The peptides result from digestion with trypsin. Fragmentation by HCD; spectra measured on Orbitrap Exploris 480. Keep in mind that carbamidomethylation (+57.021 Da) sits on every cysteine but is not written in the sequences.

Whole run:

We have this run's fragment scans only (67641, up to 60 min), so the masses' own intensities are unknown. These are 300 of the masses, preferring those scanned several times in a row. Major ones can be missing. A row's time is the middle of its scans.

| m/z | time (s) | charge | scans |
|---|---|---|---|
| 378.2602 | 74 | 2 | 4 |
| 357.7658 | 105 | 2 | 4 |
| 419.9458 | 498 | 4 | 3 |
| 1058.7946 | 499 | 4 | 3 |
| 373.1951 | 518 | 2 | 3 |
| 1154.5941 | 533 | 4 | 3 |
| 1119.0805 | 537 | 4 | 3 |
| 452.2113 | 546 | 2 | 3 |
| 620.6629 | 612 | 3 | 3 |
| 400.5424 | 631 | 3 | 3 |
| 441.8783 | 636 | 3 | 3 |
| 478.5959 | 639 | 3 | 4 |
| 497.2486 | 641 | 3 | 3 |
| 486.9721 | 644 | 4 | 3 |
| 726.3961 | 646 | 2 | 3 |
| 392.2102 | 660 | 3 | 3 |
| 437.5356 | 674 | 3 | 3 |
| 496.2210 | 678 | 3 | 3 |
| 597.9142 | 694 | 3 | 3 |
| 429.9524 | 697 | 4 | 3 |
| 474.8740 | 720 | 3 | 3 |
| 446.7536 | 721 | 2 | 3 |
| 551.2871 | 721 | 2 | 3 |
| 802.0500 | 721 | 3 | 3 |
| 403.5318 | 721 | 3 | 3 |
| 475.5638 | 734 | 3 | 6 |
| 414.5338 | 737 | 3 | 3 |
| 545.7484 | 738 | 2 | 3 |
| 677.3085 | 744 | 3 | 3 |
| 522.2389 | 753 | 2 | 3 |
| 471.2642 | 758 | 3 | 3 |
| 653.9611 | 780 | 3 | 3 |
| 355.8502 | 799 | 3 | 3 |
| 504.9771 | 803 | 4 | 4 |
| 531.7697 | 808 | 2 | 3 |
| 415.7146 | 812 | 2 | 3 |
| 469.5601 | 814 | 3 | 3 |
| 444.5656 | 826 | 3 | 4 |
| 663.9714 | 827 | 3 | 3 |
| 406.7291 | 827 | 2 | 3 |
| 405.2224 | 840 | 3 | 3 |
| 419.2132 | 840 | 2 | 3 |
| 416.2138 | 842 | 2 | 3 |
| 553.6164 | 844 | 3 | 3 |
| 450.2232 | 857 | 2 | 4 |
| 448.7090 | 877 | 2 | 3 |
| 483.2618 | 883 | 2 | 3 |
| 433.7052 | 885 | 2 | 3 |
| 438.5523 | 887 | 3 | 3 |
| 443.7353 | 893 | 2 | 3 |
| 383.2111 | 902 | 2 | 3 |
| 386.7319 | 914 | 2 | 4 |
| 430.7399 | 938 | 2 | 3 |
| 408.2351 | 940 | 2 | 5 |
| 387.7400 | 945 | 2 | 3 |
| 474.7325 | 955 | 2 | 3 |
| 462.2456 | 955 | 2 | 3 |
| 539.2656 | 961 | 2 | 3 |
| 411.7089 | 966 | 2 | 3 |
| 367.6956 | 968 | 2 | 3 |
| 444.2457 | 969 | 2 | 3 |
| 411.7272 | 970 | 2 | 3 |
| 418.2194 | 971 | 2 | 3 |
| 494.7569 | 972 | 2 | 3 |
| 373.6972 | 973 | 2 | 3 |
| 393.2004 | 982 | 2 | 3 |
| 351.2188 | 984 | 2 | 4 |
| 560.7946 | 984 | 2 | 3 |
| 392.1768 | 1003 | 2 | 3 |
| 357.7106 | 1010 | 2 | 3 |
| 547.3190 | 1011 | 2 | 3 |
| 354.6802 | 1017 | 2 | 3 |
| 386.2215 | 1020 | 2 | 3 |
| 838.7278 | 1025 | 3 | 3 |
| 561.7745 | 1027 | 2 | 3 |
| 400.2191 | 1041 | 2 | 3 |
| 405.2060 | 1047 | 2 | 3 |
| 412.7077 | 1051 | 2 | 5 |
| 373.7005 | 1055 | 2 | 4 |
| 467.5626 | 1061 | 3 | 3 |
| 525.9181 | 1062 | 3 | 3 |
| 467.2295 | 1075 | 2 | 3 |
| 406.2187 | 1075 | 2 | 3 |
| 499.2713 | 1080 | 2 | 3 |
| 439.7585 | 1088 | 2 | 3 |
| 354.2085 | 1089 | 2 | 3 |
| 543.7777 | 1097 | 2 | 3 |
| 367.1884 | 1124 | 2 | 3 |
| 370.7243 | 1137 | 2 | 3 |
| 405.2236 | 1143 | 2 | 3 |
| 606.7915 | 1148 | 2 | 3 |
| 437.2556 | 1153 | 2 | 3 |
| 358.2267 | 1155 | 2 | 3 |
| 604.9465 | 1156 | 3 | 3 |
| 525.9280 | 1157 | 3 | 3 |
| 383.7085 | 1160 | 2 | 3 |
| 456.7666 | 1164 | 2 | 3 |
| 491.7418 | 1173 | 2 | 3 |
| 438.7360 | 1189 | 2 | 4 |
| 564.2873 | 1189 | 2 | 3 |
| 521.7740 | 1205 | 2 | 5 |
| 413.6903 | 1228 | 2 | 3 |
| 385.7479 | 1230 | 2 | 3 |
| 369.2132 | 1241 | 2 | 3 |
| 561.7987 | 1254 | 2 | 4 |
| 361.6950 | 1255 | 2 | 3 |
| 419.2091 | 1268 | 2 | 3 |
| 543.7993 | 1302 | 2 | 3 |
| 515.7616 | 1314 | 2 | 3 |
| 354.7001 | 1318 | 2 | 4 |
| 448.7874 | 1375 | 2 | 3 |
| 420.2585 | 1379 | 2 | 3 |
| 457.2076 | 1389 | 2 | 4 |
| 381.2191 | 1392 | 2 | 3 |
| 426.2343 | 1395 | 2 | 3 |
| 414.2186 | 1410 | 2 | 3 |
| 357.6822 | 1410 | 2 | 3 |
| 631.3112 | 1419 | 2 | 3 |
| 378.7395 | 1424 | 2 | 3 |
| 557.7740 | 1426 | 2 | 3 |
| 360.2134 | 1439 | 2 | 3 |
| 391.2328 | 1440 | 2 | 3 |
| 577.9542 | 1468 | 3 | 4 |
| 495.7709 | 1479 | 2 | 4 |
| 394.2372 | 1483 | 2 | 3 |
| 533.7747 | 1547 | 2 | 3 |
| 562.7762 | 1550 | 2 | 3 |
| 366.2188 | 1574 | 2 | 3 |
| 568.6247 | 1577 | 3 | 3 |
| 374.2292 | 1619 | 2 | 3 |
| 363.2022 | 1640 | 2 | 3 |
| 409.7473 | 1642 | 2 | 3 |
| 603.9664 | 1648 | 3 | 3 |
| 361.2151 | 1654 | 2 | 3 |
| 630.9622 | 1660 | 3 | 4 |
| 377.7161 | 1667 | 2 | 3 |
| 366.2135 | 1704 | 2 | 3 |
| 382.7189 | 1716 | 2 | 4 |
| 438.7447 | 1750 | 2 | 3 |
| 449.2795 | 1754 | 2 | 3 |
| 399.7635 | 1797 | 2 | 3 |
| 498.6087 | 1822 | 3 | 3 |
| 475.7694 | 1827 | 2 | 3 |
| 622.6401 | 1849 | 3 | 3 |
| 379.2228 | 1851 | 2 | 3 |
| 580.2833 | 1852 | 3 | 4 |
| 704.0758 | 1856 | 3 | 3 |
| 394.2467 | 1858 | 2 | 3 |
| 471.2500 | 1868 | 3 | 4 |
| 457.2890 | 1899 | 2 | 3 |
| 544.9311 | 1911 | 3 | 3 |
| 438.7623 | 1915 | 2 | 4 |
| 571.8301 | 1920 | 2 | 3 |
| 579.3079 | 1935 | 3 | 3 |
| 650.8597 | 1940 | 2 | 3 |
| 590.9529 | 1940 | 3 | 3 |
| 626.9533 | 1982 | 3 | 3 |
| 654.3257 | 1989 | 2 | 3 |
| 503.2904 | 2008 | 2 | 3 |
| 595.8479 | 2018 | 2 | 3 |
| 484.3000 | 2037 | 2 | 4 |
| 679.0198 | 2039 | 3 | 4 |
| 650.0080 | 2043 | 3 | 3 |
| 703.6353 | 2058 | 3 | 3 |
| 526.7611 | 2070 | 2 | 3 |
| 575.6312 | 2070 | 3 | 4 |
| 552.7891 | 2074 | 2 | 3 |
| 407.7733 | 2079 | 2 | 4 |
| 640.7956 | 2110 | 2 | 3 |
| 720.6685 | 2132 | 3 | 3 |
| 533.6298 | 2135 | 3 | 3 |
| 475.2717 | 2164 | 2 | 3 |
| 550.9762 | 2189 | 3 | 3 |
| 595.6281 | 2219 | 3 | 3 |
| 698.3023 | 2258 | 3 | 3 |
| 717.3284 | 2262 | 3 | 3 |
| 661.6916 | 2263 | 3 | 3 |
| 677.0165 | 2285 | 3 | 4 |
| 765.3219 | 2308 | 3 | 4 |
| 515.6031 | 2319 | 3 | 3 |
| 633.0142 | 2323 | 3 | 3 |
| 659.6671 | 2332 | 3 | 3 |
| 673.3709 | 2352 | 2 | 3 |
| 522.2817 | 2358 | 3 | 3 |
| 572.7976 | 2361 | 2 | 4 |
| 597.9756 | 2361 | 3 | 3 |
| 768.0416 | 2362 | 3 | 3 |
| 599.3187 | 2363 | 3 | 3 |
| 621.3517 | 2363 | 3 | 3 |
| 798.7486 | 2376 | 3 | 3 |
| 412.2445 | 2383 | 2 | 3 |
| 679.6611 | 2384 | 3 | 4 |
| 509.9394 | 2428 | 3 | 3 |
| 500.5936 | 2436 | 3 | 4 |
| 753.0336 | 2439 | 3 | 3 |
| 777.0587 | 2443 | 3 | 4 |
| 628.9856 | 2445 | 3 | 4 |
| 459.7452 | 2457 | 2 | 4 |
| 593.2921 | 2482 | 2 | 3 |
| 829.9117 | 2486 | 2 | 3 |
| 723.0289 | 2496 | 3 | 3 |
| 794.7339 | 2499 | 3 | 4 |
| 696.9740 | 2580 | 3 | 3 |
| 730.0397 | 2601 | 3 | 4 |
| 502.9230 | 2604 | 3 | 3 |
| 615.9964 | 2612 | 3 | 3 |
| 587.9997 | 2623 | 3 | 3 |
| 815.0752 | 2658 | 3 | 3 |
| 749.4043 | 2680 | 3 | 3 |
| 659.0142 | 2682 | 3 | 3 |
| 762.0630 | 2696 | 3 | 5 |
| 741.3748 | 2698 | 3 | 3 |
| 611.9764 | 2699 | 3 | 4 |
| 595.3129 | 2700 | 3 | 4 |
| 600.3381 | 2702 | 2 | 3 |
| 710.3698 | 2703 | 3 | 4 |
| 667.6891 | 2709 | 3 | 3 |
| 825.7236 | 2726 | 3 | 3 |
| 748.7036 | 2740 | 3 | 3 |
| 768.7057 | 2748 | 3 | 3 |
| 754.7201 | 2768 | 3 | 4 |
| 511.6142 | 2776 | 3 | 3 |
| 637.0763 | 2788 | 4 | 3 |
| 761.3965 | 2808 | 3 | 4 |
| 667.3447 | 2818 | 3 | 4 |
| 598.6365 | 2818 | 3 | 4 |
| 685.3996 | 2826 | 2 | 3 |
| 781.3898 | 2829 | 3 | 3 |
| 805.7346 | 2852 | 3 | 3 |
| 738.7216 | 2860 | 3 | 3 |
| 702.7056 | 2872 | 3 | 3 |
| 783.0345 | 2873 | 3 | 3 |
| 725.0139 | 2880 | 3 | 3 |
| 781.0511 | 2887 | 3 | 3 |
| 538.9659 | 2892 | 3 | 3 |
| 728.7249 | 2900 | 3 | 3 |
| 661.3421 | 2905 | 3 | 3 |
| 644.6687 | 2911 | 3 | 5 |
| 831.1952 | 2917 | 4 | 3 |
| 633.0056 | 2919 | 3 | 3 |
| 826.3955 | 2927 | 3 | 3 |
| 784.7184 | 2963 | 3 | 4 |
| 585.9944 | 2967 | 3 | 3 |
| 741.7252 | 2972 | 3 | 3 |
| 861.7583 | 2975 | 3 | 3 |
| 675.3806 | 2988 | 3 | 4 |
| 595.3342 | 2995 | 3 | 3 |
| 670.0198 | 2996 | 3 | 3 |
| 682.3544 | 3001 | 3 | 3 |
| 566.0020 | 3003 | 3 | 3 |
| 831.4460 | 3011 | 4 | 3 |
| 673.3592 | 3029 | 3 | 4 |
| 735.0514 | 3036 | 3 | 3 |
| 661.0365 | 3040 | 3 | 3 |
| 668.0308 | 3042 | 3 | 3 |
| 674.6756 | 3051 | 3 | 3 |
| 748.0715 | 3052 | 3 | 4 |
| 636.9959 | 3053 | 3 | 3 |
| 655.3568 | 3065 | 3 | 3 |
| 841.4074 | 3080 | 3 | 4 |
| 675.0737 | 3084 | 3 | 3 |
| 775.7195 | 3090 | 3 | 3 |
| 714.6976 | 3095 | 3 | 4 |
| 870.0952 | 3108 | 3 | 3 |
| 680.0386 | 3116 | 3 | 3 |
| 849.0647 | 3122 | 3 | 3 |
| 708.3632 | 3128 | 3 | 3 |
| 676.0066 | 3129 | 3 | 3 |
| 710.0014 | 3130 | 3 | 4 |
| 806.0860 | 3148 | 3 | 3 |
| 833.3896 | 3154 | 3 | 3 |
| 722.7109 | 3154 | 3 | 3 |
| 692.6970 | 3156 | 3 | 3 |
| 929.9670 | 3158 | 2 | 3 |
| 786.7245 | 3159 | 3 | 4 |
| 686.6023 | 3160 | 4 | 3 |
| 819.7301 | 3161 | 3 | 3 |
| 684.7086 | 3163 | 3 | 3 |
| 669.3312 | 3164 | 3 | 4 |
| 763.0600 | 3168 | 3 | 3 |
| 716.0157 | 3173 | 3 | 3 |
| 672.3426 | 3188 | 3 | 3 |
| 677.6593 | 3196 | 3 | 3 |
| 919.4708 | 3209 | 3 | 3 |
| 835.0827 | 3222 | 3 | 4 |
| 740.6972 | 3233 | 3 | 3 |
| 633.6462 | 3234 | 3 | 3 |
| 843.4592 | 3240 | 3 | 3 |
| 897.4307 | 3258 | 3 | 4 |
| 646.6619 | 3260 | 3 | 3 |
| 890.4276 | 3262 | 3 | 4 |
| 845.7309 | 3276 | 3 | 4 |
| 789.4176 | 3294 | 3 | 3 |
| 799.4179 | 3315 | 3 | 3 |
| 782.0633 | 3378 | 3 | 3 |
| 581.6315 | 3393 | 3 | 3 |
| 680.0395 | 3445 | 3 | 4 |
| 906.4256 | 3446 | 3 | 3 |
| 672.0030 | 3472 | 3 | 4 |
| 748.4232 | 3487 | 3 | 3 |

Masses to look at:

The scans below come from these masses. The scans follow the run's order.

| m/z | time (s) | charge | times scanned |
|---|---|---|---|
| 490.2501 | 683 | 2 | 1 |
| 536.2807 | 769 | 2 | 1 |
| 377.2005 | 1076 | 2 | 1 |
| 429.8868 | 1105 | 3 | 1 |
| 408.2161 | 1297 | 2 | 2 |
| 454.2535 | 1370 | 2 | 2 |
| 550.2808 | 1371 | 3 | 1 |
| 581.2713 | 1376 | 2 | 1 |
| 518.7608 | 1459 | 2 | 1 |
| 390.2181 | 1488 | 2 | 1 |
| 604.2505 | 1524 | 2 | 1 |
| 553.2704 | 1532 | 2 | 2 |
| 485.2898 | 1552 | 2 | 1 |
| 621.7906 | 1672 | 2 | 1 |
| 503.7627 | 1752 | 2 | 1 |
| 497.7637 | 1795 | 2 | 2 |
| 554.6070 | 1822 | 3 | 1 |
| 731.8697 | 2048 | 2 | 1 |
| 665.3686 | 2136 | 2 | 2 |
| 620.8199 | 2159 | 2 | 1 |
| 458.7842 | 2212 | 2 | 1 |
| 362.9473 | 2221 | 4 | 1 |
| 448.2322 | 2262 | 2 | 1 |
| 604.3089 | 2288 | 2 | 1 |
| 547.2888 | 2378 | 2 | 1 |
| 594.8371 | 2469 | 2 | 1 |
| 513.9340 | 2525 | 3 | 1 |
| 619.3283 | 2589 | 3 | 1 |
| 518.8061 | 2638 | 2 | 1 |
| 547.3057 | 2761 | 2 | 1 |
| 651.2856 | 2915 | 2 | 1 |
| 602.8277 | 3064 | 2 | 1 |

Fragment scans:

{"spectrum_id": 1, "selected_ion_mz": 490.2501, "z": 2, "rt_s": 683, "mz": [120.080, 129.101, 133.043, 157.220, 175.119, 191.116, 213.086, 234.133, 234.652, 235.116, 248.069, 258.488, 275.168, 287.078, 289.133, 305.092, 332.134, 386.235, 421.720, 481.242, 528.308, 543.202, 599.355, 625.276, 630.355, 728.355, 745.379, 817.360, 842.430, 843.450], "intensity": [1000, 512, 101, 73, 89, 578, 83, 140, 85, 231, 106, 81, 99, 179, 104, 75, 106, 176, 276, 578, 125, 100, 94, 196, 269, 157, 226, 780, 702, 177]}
Match: none found

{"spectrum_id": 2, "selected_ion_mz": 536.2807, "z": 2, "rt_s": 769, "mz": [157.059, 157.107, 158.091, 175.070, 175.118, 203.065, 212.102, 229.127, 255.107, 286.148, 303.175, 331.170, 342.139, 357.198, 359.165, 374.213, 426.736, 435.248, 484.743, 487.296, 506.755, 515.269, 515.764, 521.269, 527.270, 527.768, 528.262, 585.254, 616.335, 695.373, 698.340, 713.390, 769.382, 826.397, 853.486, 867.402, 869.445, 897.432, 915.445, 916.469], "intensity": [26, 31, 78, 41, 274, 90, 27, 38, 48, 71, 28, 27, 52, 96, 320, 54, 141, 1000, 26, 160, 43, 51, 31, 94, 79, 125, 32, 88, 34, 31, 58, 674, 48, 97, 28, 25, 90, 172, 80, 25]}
Match: SDRPELAGAR
Estimated confidence: high
Annotation:
mz,ion
157.107,y1-H2O+
158.091,y1-NH3+
175.070,a2+
175.118,y1+
203.065,b2+
229.127,y2-NH3+
286.148,y3-NH3+
303.175,y3+
331.170,a3+
342.139,b3-NH3+
357.198,y7++
359.165,b3+
374.213,y4+
426.736,y8-NH3++
435.248,y8++
487.296,y5+
527.270,parent-H2O++
527.768,parent-NH3++
585.254,b5+
616.335,y6+
695.373,y7-H2O+
698.340,b6+
713.390,y7+
769.382,b7+
826.397,b8+
869.445,a9+
897.432,b9+

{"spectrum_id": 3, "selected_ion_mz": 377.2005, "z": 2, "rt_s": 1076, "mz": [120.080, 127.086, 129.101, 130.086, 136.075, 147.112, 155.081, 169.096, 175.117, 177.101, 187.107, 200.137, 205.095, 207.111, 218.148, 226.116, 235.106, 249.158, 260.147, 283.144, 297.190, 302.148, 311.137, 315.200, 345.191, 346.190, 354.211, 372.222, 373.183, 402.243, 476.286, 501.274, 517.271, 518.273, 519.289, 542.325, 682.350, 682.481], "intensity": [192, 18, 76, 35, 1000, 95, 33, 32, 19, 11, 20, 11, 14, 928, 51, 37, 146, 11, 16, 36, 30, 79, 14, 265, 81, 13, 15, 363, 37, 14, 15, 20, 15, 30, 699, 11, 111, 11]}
Match: AYFGPAK
Estimated confidence: high
Annotation:
mz,ion
120.080,imm. F
127.086,internal GP-CO
129.101,y1-H2O+
130.086,y1-NH3+
136.075,imm. Y
147.112,y1+
155.081,internal GP
169.096,internal PA
177.101,internal FG-CO
200.137,y2-H2O+
205.095,internal FG
207.111,a2+
218.148,y2+
226.116,internal GPA
235.106,b2+
260.147,y5++
283.144,internal YF-CO
297.190,y3-H2O+
302.148,internal FGP
311.137,internal YF
315.200,y3+
354.211,y4-H2O+
372.222,y4+
373.183,internal FGPA
519.289,y5+
682.350,y6+

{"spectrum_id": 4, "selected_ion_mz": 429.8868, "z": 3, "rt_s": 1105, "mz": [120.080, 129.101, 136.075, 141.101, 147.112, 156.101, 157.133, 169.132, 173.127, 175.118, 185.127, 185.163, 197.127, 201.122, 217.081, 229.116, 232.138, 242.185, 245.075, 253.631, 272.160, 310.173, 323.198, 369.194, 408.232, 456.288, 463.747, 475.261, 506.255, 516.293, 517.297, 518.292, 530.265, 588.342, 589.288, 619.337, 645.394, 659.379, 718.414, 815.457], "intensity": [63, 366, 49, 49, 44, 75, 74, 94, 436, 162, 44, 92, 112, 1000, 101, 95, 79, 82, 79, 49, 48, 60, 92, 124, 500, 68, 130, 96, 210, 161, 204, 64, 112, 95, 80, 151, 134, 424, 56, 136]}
Match: DIDEPVLHHGR
Estimated confidence: high
Annotation:
mz,ion
169.132,internal PV-CO
175.118,y1+
197.127,internal PV
201.122,a2+
217.081,internal DE-CO
229.116,b2+
232.138,y2+
245.075,internal DE
253.631,y4++
310.173,y5++
369.194,y3+
408.232,y7++
463.747,y8-H2O++
506.255,y4+
530.265,y9++
619.337,y5+
718.414,y6+
815.457,y7+

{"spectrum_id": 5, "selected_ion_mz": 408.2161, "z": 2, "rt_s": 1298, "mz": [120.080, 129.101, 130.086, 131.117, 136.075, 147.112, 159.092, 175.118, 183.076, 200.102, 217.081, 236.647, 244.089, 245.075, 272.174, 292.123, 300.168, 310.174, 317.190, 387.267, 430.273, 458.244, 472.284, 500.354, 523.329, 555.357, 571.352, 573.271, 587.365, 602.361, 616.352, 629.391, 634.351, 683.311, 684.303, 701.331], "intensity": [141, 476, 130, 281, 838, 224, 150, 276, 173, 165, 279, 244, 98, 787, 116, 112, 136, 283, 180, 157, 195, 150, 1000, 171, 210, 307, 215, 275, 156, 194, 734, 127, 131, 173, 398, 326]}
Match: EDVSIPR
Estimated confidence: low
Annotation:
mz,ion
175.118,y1+
217.081,a2+
236.647,y4++
245.075,b2+
272.174,y2+
472.284,y4+
571.352,y5+

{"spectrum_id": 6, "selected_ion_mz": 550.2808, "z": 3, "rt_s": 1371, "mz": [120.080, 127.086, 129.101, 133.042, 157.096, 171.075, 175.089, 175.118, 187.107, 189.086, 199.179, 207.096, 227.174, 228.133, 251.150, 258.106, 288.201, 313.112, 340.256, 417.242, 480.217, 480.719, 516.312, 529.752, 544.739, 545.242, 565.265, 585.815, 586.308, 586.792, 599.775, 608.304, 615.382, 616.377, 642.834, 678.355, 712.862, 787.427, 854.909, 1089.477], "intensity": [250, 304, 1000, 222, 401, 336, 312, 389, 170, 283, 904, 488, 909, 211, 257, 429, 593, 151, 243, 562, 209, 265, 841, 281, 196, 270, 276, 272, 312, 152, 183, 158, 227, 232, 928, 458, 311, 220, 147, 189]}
Match: ILILHADHEQNASTS
Estimated confidence: fairly high
Annotation:
mz,ion
189.086,y2-H2O+
199.179,a2+
207.096,y2+
227.174,b2+
340.256,b3+
585.815,b10++
642.834,b11++
678.355,b12++
712.862,b13-H2O++

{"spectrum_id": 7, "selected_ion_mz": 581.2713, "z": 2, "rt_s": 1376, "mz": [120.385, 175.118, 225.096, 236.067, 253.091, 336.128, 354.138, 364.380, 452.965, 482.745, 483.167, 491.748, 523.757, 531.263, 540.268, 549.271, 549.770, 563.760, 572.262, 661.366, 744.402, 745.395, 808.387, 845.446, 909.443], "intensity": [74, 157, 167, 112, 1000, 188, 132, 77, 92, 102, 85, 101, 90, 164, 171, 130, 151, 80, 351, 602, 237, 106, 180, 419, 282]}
Match: DHTM[Oxidation]PEFLR
Estimated confidence: high
Annotation:
mz,ion
175.118,y1+
225.096,a2+
253.091,b2+
336.128,b3-H2O+
354.138,b3+
483.167,b4-H2O+
523.757,y8++
549.271,parent-CH4SO++
549.770,parent-CH4SO++ isotope
572.262,parent-H2O++
661.366,y5+
744.402,y6-CH4SO+
808.387,y6+
845.446,y7-CH4SO+
909.443,y7+

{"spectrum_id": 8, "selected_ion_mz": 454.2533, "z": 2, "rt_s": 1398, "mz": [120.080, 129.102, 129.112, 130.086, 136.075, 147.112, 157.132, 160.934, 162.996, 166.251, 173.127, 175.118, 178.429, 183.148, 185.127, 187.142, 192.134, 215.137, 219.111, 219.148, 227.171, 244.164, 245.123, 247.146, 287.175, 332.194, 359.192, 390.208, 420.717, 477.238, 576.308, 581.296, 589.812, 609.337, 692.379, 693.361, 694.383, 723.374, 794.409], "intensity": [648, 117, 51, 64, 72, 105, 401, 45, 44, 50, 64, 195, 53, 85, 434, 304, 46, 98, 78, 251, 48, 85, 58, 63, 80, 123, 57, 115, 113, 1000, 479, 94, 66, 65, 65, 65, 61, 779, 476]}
Match: IAFVSGASR
Estimated confidence: high
Annotation:
mz,ion
120.080,imm. F
129.112,imm. R
157.132,a2+
175.118,y1+
185.127,b2+
219.111,internal AF
245.123,y2-NH3+
332.194,b3+
390.208,y4+
477.238,y5+
576.308,y6+
723.374,y7+
794.409,y8+

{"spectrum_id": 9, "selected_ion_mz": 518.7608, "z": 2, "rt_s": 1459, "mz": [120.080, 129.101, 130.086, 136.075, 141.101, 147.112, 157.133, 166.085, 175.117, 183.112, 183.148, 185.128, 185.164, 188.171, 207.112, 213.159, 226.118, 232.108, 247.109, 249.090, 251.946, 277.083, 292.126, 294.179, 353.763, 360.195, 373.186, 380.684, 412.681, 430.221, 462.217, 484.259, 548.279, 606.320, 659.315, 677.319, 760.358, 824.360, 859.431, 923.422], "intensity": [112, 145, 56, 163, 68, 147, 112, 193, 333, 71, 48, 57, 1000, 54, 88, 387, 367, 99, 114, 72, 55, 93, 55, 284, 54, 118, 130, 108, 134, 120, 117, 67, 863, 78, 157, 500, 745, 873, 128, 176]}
Match: IVM[Oxidation]EPFER
Estimated confidence: high
Annotation:
mz,ion
120.080,imm. F
175.117,y1+
185.164,a2+
213.159,b2+
247.109,internal VM[Oxidation]
249.090,internal M[Oxidation]E-CO
277.083,internal M[Oxidation]E
360.195,b3+
380.684,y6-CH4SO++
412.681,y6++
462.217,y7++
548.279,y4+
659.315,y5-H2O+
677.319,y5+
760.358,y6-CH4SO+
824.360,y6+
859.431,y7-CH4SO+
923.422,y7+

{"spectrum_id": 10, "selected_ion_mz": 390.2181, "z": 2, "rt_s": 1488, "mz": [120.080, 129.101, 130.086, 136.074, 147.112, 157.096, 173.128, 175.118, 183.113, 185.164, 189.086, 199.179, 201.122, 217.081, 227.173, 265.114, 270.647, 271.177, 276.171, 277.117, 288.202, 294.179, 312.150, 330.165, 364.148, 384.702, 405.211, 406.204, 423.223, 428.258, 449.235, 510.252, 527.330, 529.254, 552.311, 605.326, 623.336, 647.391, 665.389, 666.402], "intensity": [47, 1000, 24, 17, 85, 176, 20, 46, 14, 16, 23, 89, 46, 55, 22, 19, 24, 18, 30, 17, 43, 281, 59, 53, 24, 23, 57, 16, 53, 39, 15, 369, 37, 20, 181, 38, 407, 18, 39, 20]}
Match: GVISEFK
Estimated confidence: medium
Could also be: GVLSEFK (very low)
Leucine and isoleucine cannot be told apart here.
Annotation (top candidate):
mz,ion
120.080,imm. F
129.101,a2+
130.086,y1-NH3+
147.112,y1+
157.096,b2+
173.128,internal IS-CO
183.113,internal IS-H2O
189.086,internal SE-CO
201.122,internal IS
217.081,internal SE
276.171,y2-H2O+
277.117,internal EF
294.179,y2+
330.165,internal ISE
364.148,internal SEF
405.211,y3-H2O+
423.223,y3+
510.252,y4+
605.326,y5-H2O+
623.336,y5+

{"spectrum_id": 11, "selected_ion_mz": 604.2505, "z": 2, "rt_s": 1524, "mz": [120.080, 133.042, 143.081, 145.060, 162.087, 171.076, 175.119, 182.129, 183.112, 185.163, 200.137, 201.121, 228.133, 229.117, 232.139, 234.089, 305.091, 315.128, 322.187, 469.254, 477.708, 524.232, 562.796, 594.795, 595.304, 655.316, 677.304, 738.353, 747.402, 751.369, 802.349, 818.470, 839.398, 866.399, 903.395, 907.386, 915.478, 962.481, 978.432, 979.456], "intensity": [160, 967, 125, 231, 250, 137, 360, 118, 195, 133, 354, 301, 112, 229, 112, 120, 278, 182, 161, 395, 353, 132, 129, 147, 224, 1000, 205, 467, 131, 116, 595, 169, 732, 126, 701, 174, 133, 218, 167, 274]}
Match: SGCTM[Oxidation]GEFFR
Estimated confidence: fairly high
Annotation:
mz,ion
120.080,imm. F
133.042,imm. C(cam)
145.060,b2+
175.119,y1+
305.091,b3+
322.187,y2+
469.254,y3+
655.316,y5+
738.353,y6-CH4SO+
802.349,y6+
839.398,y7-CH4SO+
903.395,y7+

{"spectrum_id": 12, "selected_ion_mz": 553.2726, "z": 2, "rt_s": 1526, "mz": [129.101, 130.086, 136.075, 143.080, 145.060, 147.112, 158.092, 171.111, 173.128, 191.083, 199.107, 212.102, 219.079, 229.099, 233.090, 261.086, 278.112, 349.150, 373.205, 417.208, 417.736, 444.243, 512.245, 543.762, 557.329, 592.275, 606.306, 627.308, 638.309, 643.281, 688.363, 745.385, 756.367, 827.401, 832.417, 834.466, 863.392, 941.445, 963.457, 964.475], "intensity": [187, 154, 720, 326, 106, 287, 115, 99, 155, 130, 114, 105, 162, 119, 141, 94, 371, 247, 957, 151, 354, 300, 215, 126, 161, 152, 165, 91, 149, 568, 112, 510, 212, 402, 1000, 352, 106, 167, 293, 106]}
Match: AAMSGMLAPEK
Estimated confidence: high
Annotation:
mz,ion
129.101,y1-H2O+
130.086,y1-NH3+
143.080,b2+
147.112,y1+
373.205,y3+
444.243,y4+
557.329,y5+
688.363,y6+
745.385,y7+
832.417,y8+
963.457,y9+

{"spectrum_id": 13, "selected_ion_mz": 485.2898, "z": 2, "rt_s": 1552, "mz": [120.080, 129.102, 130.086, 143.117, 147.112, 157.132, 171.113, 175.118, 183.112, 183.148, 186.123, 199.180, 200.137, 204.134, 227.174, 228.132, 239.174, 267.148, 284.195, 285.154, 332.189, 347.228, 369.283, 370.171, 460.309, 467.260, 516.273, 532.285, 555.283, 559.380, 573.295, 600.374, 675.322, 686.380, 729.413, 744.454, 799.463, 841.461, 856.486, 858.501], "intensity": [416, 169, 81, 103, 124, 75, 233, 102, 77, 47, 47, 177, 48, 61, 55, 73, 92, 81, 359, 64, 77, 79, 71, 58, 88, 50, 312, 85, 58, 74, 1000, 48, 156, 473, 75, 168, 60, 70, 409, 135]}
Match: IGLIGPSGAGK
Estimated confidence: high
Annotation:
mz,ion
129.102,y1-H2O+
130.086,y1-NH3+
143.117,a2+
147.112,y1+
171.113,b2+
186.123,y2-H2O+
199.180,internal LI-CO
204.134,y2+
227.174,internal LI
284.195,b3+
332.189,y4+
370.171,internal PSGAG
516.273,y6+
555.283,y7-H2O+
573.295,y7+
686.380,y8+
799.463,y9+
856.486,y10+

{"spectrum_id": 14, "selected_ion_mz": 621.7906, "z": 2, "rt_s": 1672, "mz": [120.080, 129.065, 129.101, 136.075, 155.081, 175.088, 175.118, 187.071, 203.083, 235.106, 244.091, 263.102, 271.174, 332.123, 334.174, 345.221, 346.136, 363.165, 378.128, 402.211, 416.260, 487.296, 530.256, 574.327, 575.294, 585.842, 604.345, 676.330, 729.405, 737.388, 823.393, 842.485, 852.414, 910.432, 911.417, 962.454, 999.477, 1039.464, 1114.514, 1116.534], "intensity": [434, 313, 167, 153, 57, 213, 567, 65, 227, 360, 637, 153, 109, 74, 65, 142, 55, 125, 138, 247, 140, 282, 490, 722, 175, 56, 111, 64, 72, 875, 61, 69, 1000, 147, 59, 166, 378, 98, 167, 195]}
Match: GADFDYSAAAVR
Estimated confidence: high
Annotation:
mz,ion
120.080,imm. F
129.065,b2+
136.075,imm. Y
175.118,y1+
187.071,internal AD
235.106,internal DF-CO
244.091,b3+
263.102,internal DF
345.221,y3+
378.128,internal DFD
416.260,y4+
487.296,y5+
574.327,y6+
737.388,y7+
852.414,y8+
999.477,y9+
1114.514,y10+

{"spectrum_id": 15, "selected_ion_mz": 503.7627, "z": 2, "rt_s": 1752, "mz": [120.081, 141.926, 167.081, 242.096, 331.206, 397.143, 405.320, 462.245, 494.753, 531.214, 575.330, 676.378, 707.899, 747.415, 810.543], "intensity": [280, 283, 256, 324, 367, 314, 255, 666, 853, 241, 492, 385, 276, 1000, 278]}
Match: QMATLMGVR
Estimated confidence: high
Annotation:
mz,ion
242.096,b2-H2O+
331.206,y3+
462.245,y4+
494.753,parent-H2O++
575.330,y5+
676.378,y6+
747.415,y7+

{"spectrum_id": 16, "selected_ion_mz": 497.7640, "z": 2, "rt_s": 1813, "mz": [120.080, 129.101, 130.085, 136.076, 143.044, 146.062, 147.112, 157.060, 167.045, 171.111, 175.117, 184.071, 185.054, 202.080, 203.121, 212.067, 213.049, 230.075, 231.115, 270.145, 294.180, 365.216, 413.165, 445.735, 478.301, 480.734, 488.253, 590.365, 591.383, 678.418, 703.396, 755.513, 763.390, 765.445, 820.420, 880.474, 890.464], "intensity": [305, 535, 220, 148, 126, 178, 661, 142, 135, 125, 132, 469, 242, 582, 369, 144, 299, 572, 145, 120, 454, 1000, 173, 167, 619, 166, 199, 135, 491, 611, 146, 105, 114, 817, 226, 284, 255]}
Match: NDSSIIAFK
Estimated confidence: high
Annotation:
mz,ion
120.080,imm. F
129.101,y1-H2O+
130.085,y1-NH3+
147.112,y1+
202.080,a2+
212.067,b2-H2O+
213.049,b2-NH3+
230.075,b2+
294.180,y2+
365.216,y3+
478.301,y4+
591.383,y5+
678.418,y6+
765.445,y7+
880.474,y8+

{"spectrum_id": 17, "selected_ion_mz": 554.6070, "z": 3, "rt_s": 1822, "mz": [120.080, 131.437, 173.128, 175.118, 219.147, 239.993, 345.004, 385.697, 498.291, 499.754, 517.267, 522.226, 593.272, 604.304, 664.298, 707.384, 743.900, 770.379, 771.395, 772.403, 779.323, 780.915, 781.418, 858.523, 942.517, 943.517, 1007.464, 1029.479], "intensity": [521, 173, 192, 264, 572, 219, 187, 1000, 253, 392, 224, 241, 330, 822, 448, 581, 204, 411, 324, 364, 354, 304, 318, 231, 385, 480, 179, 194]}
Match: RFHTLDIDAASEMR
Estimated confidence: high
Annotation:
mz,ion
120.080,imm. F
175.118,y1+
385.697,b6++
499.754,b8++
522.226,y4+
593.272,y5+
664.298,y6+
770.379,b6+
779.323,y7+
1007.464,y9+

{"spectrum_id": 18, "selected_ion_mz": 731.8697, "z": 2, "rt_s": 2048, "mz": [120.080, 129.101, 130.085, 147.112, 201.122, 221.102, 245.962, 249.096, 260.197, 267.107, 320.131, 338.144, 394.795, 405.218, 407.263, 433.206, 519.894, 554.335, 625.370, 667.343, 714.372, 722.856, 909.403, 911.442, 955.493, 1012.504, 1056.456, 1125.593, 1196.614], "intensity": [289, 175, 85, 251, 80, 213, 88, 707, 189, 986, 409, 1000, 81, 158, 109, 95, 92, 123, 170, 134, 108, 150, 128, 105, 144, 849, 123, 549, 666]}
Match: EHAIGSNEAFFLK
Estimated confidence: high
Annotation:
mz,ion
120.080,imm. F
129.101,y1-H2O+
130.085,y1-NH3+
147.112,y1+
249.096,b2-H2O+
260.197,y2+
267.107,b2+
320.131,b3-H2O+
338.144,b3+
407.263,y3+
554.335,y4+
625.370,y5+
667.343,y12++
722.856,parent-H2O++
909.403,b9+
955.493,y8+
1012.504,y9+
1056.456,b10+
1125.593,y10+
1196.614,y11+

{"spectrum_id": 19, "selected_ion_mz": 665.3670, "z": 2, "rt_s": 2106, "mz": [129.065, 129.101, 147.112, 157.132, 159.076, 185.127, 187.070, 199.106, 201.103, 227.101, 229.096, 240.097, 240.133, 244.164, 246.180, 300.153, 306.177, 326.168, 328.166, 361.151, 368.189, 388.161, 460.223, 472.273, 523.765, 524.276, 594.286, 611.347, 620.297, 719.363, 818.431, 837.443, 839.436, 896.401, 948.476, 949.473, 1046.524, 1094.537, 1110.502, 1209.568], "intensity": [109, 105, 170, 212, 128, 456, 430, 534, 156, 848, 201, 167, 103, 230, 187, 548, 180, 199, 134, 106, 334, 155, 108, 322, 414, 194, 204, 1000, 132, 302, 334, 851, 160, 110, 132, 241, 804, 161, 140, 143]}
Match: ALVPMVVEQTSR
Estimated confidence: fairly high
Annotation:
mz,ion
157.132,a2+
185.127,b2+
328.166,internal VPM
523.765,y9++
620.297,y5+
719.363,y6+
818.431,y7+
949.473,y8+
1046.524,y9+

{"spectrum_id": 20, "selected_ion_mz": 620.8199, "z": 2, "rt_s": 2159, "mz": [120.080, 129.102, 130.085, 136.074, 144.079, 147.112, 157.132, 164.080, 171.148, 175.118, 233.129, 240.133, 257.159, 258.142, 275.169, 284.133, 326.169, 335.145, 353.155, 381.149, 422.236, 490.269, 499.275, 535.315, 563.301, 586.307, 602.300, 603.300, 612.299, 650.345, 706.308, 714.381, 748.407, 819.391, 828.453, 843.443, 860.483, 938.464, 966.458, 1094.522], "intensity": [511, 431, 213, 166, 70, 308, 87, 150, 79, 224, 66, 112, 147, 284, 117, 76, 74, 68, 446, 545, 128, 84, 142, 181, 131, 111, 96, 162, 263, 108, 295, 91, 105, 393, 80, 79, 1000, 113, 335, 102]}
Match: N[Deamidated]GAHPLDLFQK
Estimated confidence: high
Annotation:
mz,ion
120.080,imm. F
129.102,y1-H2O+
130.085,y1-NH3+
147.112,y1+
257.159,y2-H2O+
258.142,y2-NH3+
275.169,y2+
326.169,internal PLD
353.155,a4+
381.149,b4+
422.236,y3+
490.269,y8-H2O++
499.275,y8++
535.315,y4+
563.301,y10++
612.299,parent-NH3++
650.345,y5+
706.308,b7+
819.391,b8+
843.443,y7-NH3+
860.483,y7+
938.464,a9+
966.458,b9+
1094.522,b10+

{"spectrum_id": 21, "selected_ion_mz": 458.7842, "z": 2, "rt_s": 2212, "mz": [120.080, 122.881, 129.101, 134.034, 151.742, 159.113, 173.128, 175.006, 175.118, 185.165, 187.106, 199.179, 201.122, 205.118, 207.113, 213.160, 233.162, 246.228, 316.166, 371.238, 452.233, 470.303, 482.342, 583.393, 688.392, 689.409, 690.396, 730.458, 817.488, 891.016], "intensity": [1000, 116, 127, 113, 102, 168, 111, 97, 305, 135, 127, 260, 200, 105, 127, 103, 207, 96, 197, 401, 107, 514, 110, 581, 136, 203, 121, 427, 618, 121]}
Match: VSFIVPVR
Estimated confidence: high
Annotation:
mz,ion
120.080,imm. F
159.113,a2+
175.118,y1+
185.165,internal IV-CO
187.106,b2+
213.160,internal IV
316.166,b3-H2O+
371.238,y3+
470.303,y4+
583.393,y5+
730.458,y6+
817.488,y7+

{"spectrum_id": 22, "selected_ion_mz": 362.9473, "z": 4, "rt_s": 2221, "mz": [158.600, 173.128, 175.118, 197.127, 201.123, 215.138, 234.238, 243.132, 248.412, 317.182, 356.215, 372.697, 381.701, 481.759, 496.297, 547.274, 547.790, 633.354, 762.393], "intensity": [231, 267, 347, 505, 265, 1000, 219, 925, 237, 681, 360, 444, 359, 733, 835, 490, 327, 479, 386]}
Match: LEIMSIEHALHR
Estimated confidence: high
Annotation:
mz,ion
173.128,internal SI-CO
175.118,y1+
201.123,internal SI
215.138,a2+
243.132,b2+
317.182,y5++
356.215,b3+
372.697,y6-H2O++
381.701,y6++
481.759,y8++
496.297,y4+
547.274,y9++
633.354,y5+
762.393,y6+

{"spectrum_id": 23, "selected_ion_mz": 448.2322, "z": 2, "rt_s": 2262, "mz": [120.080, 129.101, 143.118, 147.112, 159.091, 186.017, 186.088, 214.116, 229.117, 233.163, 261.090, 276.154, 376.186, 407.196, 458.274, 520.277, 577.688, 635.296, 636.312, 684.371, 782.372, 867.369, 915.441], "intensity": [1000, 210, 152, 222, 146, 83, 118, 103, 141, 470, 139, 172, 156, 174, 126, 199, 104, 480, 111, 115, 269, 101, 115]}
Match: LFDLMEK
Estimated confidence: fairly high
Annotation:
mz,ion
120.080,imm. F
129.101,y1-H2O+
147.112,y1+
229.117,internal DL
233.163,a2+
261.090,internal ME
276.154,y2+
376.186,b3+
407.196,y3+
520.277,y4+
782.372,y6+

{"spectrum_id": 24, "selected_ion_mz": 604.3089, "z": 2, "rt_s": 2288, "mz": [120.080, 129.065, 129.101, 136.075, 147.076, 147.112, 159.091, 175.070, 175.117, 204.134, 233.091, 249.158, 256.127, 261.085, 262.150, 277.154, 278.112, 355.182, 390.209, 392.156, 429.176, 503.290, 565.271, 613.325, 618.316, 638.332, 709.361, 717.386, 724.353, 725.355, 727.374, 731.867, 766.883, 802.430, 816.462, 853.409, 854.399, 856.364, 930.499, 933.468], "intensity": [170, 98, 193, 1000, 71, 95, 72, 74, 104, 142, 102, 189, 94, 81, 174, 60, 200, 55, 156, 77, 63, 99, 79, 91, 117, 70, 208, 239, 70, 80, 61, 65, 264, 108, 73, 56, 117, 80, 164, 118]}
Match: YNNVVDIWGK
Estimated confidence: high
Annotation:
mz,ion
129.101,y1-H2O+
136.075,imm. Y
147.112,y1+
159.091,imm. W
204.134,y2+
261.085,b2-NH3+
278.112,b2+
390.209,y3+
392.156,b3+
503.290,y4+
618.316,y5+
717.386,y6+
816.462,y7+
930.499,y8+

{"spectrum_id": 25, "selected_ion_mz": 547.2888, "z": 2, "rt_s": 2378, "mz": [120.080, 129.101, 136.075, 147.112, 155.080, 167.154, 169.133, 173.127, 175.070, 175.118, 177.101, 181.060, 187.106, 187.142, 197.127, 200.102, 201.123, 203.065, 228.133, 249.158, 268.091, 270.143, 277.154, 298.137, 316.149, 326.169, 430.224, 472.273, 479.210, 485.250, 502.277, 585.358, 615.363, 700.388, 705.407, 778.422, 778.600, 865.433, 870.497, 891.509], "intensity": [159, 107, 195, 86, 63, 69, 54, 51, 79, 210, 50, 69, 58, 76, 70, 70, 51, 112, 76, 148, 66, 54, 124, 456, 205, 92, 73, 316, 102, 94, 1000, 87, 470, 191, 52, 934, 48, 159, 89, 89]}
Match: DSIYIPMVR
Estimated confidence: high
Annotation:
mz,ion
136.075,imm. Y
173.127,internal SI-CO
175.070,a2+
175.118,y1+
201.123,internal SI
203.065,b2+
249.158,internal IY-CO
277.154,internal IY
298.137,b3-H2O+
316.149,b3+
479.210,b4+
485.250,y4-NH3+
502.277,y4+
615.363,y5+
778.422,y6+
891.509,y7+

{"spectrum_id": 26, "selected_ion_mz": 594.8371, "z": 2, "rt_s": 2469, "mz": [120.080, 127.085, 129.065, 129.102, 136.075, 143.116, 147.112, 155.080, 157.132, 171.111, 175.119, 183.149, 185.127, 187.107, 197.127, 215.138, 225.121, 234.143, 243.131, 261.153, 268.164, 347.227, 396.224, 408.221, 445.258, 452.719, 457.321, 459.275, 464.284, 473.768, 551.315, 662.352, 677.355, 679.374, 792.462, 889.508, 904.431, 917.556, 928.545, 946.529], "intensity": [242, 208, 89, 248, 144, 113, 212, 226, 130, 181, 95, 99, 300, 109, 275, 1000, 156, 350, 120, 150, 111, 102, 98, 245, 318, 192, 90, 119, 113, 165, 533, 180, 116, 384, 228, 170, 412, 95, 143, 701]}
Match: EIGPLQGFISK
Estimated confidence: high
Annotation:
mz,ion
120.080,imm. F
127.085,internal GP-CO
129.102,y1-H2O+
143.116,internal IG-CO
147.112,y1+
155.080,internal GP
171.111,internal IG
215.138,a2+
225.121,b2-H2O+
234.143,y2+
243.131,b2+
268.164,internal IGP
347.227,y3+
396.224,internal GPLQ
445.258,y8++
473.768,y9++
551.315,y5+
662.352,y6-NH3+
677.355,b7-H2O+
679.374,y6+
792.462,y7+
889.508,y8+
946.529,y9+

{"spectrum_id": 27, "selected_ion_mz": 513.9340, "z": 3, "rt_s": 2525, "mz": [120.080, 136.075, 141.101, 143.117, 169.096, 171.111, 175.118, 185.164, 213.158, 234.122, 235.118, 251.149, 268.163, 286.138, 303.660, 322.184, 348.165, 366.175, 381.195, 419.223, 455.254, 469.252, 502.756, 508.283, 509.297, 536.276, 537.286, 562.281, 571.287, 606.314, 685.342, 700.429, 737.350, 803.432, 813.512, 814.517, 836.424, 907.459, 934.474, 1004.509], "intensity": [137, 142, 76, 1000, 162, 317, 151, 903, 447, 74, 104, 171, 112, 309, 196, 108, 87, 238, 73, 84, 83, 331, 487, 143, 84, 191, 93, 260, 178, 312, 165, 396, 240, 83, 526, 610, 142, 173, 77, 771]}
Match: GLDLHPAVMHFFR
Estimated confidence: high
Annotation:
mz,ion
120.080,imm. F
141.101,internal PA-CO
143.117,a2+
169.096,internal PA
171.111,b2+
175.118,y1+
235.118,internal HP
251.149,internal LH
268.163,internal PAV
286.138,b3+
303.660,y4++
322.184,y2+
366.175,internal DLH
469.252,y3+
502.756,y8++
508.283,a5+
536.276,b5+
571.287,y9++
606.314,y4+
685.342,y11++
737.350,y5+
803.432,b8+
836.424,y6+
907.459,y7+
934.474,b9+
1004.509,y8+

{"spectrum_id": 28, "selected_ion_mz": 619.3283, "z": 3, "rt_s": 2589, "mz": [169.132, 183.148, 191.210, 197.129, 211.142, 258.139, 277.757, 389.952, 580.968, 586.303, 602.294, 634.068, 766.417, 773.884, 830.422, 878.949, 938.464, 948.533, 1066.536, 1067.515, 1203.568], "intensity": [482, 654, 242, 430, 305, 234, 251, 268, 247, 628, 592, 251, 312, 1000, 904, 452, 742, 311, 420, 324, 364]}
Match: VPLTEIHQGDFSPLFR
Estimated confidence: fairly high
Annotation:
mz,ion
169.132,a2+
183.148,internal PL-CO
197.129,b2+
211.142,internal PL
586.303,y15+++
602.294,y10++
766.417,y6+
773.884,y13++
830.422,y14++
878.949,y15++
938.464,y8+
1066.536,y9+
1203.568,y10+

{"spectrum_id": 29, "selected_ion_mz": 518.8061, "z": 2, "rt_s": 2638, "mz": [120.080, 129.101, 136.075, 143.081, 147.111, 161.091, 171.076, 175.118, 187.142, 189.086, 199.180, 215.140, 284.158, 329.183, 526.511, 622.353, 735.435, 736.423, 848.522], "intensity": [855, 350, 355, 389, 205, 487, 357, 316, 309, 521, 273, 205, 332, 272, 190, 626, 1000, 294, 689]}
Match: not identified

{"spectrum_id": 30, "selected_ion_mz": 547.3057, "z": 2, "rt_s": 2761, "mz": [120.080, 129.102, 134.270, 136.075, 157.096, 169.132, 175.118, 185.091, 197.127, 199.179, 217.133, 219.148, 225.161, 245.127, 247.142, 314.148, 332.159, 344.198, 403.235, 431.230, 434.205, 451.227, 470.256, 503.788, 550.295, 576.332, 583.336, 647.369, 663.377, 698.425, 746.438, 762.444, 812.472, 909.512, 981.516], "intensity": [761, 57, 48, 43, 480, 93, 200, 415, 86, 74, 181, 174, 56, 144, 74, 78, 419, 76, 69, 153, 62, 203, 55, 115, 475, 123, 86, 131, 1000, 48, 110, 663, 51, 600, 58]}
Match: SPFVLVFER
Estimated confidence: high
Annotation:
mz,ion
120.080,imm. F
157.096,a2+
175.118,y1+
185.091,b2+
217.133,internal PF-CO
219.148,internal FV-CO
245.127,internal PF
247.142,internal FV
314.148,b3-H2O+
332.159,b3+
431.230,b4+
434.205,y3-NH3+
451.227,y3+
503.788,y8++
550.295,y4+
663.377,y5+
762.444,y6+
909.512,y7+

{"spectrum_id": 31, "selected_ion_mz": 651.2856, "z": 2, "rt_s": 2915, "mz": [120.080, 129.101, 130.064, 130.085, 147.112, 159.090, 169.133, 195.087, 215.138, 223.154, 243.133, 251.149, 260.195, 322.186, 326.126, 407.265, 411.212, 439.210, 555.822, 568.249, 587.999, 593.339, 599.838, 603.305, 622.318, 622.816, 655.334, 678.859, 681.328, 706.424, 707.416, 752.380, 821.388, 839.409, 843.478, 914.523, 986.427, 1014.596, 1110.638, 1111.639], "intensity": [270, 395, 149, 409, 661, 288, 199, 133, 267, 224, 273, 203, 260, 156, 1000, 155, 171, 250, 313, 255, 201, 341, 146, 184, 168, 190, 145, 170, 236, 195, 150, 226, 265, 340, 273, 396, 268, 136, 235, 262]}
Match: WELEDFCFR
Estimated confidence: fairly high
Annotation:
mz,ion
120.080,imm. F
159.090,imm. W
322.186,y2+
986.427,y7+
Another precursor seems to contribute: MGHIELASPVAHIWFLK, charge 3, m/z 650.35; its peaks: y1+ 147.112, y2+ 260.195, b3+ 326.126, y3+ 407.265, b4+ 439.210, y5+ 706.424, b7+ 752.380, b8+ 839.409, y7+ 914.523, y9+ 1110.638

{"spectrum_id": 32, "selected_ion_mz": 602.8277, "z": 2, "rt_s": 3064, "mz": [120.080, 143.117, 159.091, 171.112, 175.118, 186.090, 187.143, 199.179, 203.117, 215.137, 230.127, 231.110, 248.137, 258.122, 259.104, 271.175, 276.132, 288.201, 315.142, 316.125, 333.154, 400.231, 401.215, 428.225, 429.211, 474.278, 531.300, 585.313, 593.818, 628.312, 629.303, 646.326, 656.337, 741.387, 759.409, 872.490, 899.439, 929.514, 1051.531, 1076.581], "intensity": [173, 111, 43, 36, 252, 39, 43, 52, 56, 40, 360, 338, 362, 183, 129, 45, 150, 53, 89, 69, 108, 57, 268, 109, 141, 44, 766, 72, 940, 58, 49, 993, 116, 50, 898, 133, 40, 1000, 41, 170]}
Match: QFGLIDGWLR
Estimated confidence: high
Annotation:
mz,ion
120.080,imm. F
143.117,internal GL-CO
159.091,imm. W
171.112,internal GL
175.118,y1+
248.137,a2+
258.122,b2-H2O+
259.104,b2-NH3+
271.175,y2-NH3+
276.132,b2+
288.201,y2+
315.142,b3-H2O+
316.125,b3-NH3+
333.154,b3+
428.225,b4-H2O+
429.211,b4-NH3+
474.278,y3+
531.300,y4+
593.818,parent-H2O++
628.312,y5-H2O+
629.303,y5-NH3+
646.326,y5+
656.337,b6-H2O+
759.409,y6+
872.490,y7+
899.439,b8-H2O+
929.514,y8+
1076.581,y9+

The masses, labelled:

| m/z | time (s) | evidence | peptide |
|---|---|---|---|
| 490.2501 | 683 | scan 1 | unlabelled |
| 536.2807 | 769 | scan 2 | SDRPELAGAR |
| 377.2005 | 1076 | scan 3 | AYFGPAK |
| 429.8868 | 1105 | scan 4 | DIDEPVLHHGR |
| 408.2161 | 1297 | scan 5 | EDVSIPR (only a guess) |
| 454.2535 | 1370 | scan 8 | IAFVSGASR |
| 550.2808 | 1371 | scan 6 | ILILHADHEQNASTS |
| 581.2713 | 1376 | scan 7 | DHTM[Oxidation]PEFLR |
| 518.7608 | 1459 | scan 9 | IVM[Oxidation]EPFER |
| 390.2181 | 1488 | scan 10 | GVISEFK (I or L uncertain) |
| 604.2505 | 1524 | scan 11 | SGCTM[Oxidation]GEFFR |
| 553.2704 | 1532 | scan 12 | AAMSGMLAPEK |
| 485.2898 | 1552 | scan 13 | IGLIGPSGAGK |
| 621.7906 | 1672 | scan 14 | GADFDYSAAAVR |
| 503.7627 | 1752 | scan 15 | QMATLMGVR |
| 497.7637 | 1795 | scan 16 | NDSSIIAFK |
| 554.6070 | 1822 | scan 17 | RFHTLDIDAASEMR |
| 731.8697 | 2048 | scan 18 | EHAIGSNEAFFLK |
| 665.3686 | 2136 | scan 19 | ALVPMVVEQTSR |
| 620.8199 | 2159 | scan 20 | N[Deamidated]GAHPLDLFQK |
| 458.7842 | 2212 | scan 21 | VSFIVPVR |
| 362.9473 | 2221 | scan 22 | LEIMSIEHALHR |
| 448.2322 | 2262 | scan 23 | LFDLMEK |
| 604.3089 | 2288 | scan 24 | YNNVVDIWGK |
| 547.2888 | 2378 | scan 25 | DSIYIPMVR |
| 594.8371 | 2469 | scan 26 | EIGPLQGFISK |
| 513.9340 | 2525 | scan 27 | GLDLHPAVMHFFR |
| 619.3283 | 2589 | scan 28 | VPLTEIHQGDFSPLFR |
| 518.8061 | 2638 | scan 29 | unlabelled |
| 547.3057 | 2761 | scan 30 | SPFVLVFER |
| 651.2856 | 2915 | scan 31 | WELEDFCFR |
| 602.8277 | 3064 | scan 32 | QFGLIDGWLR |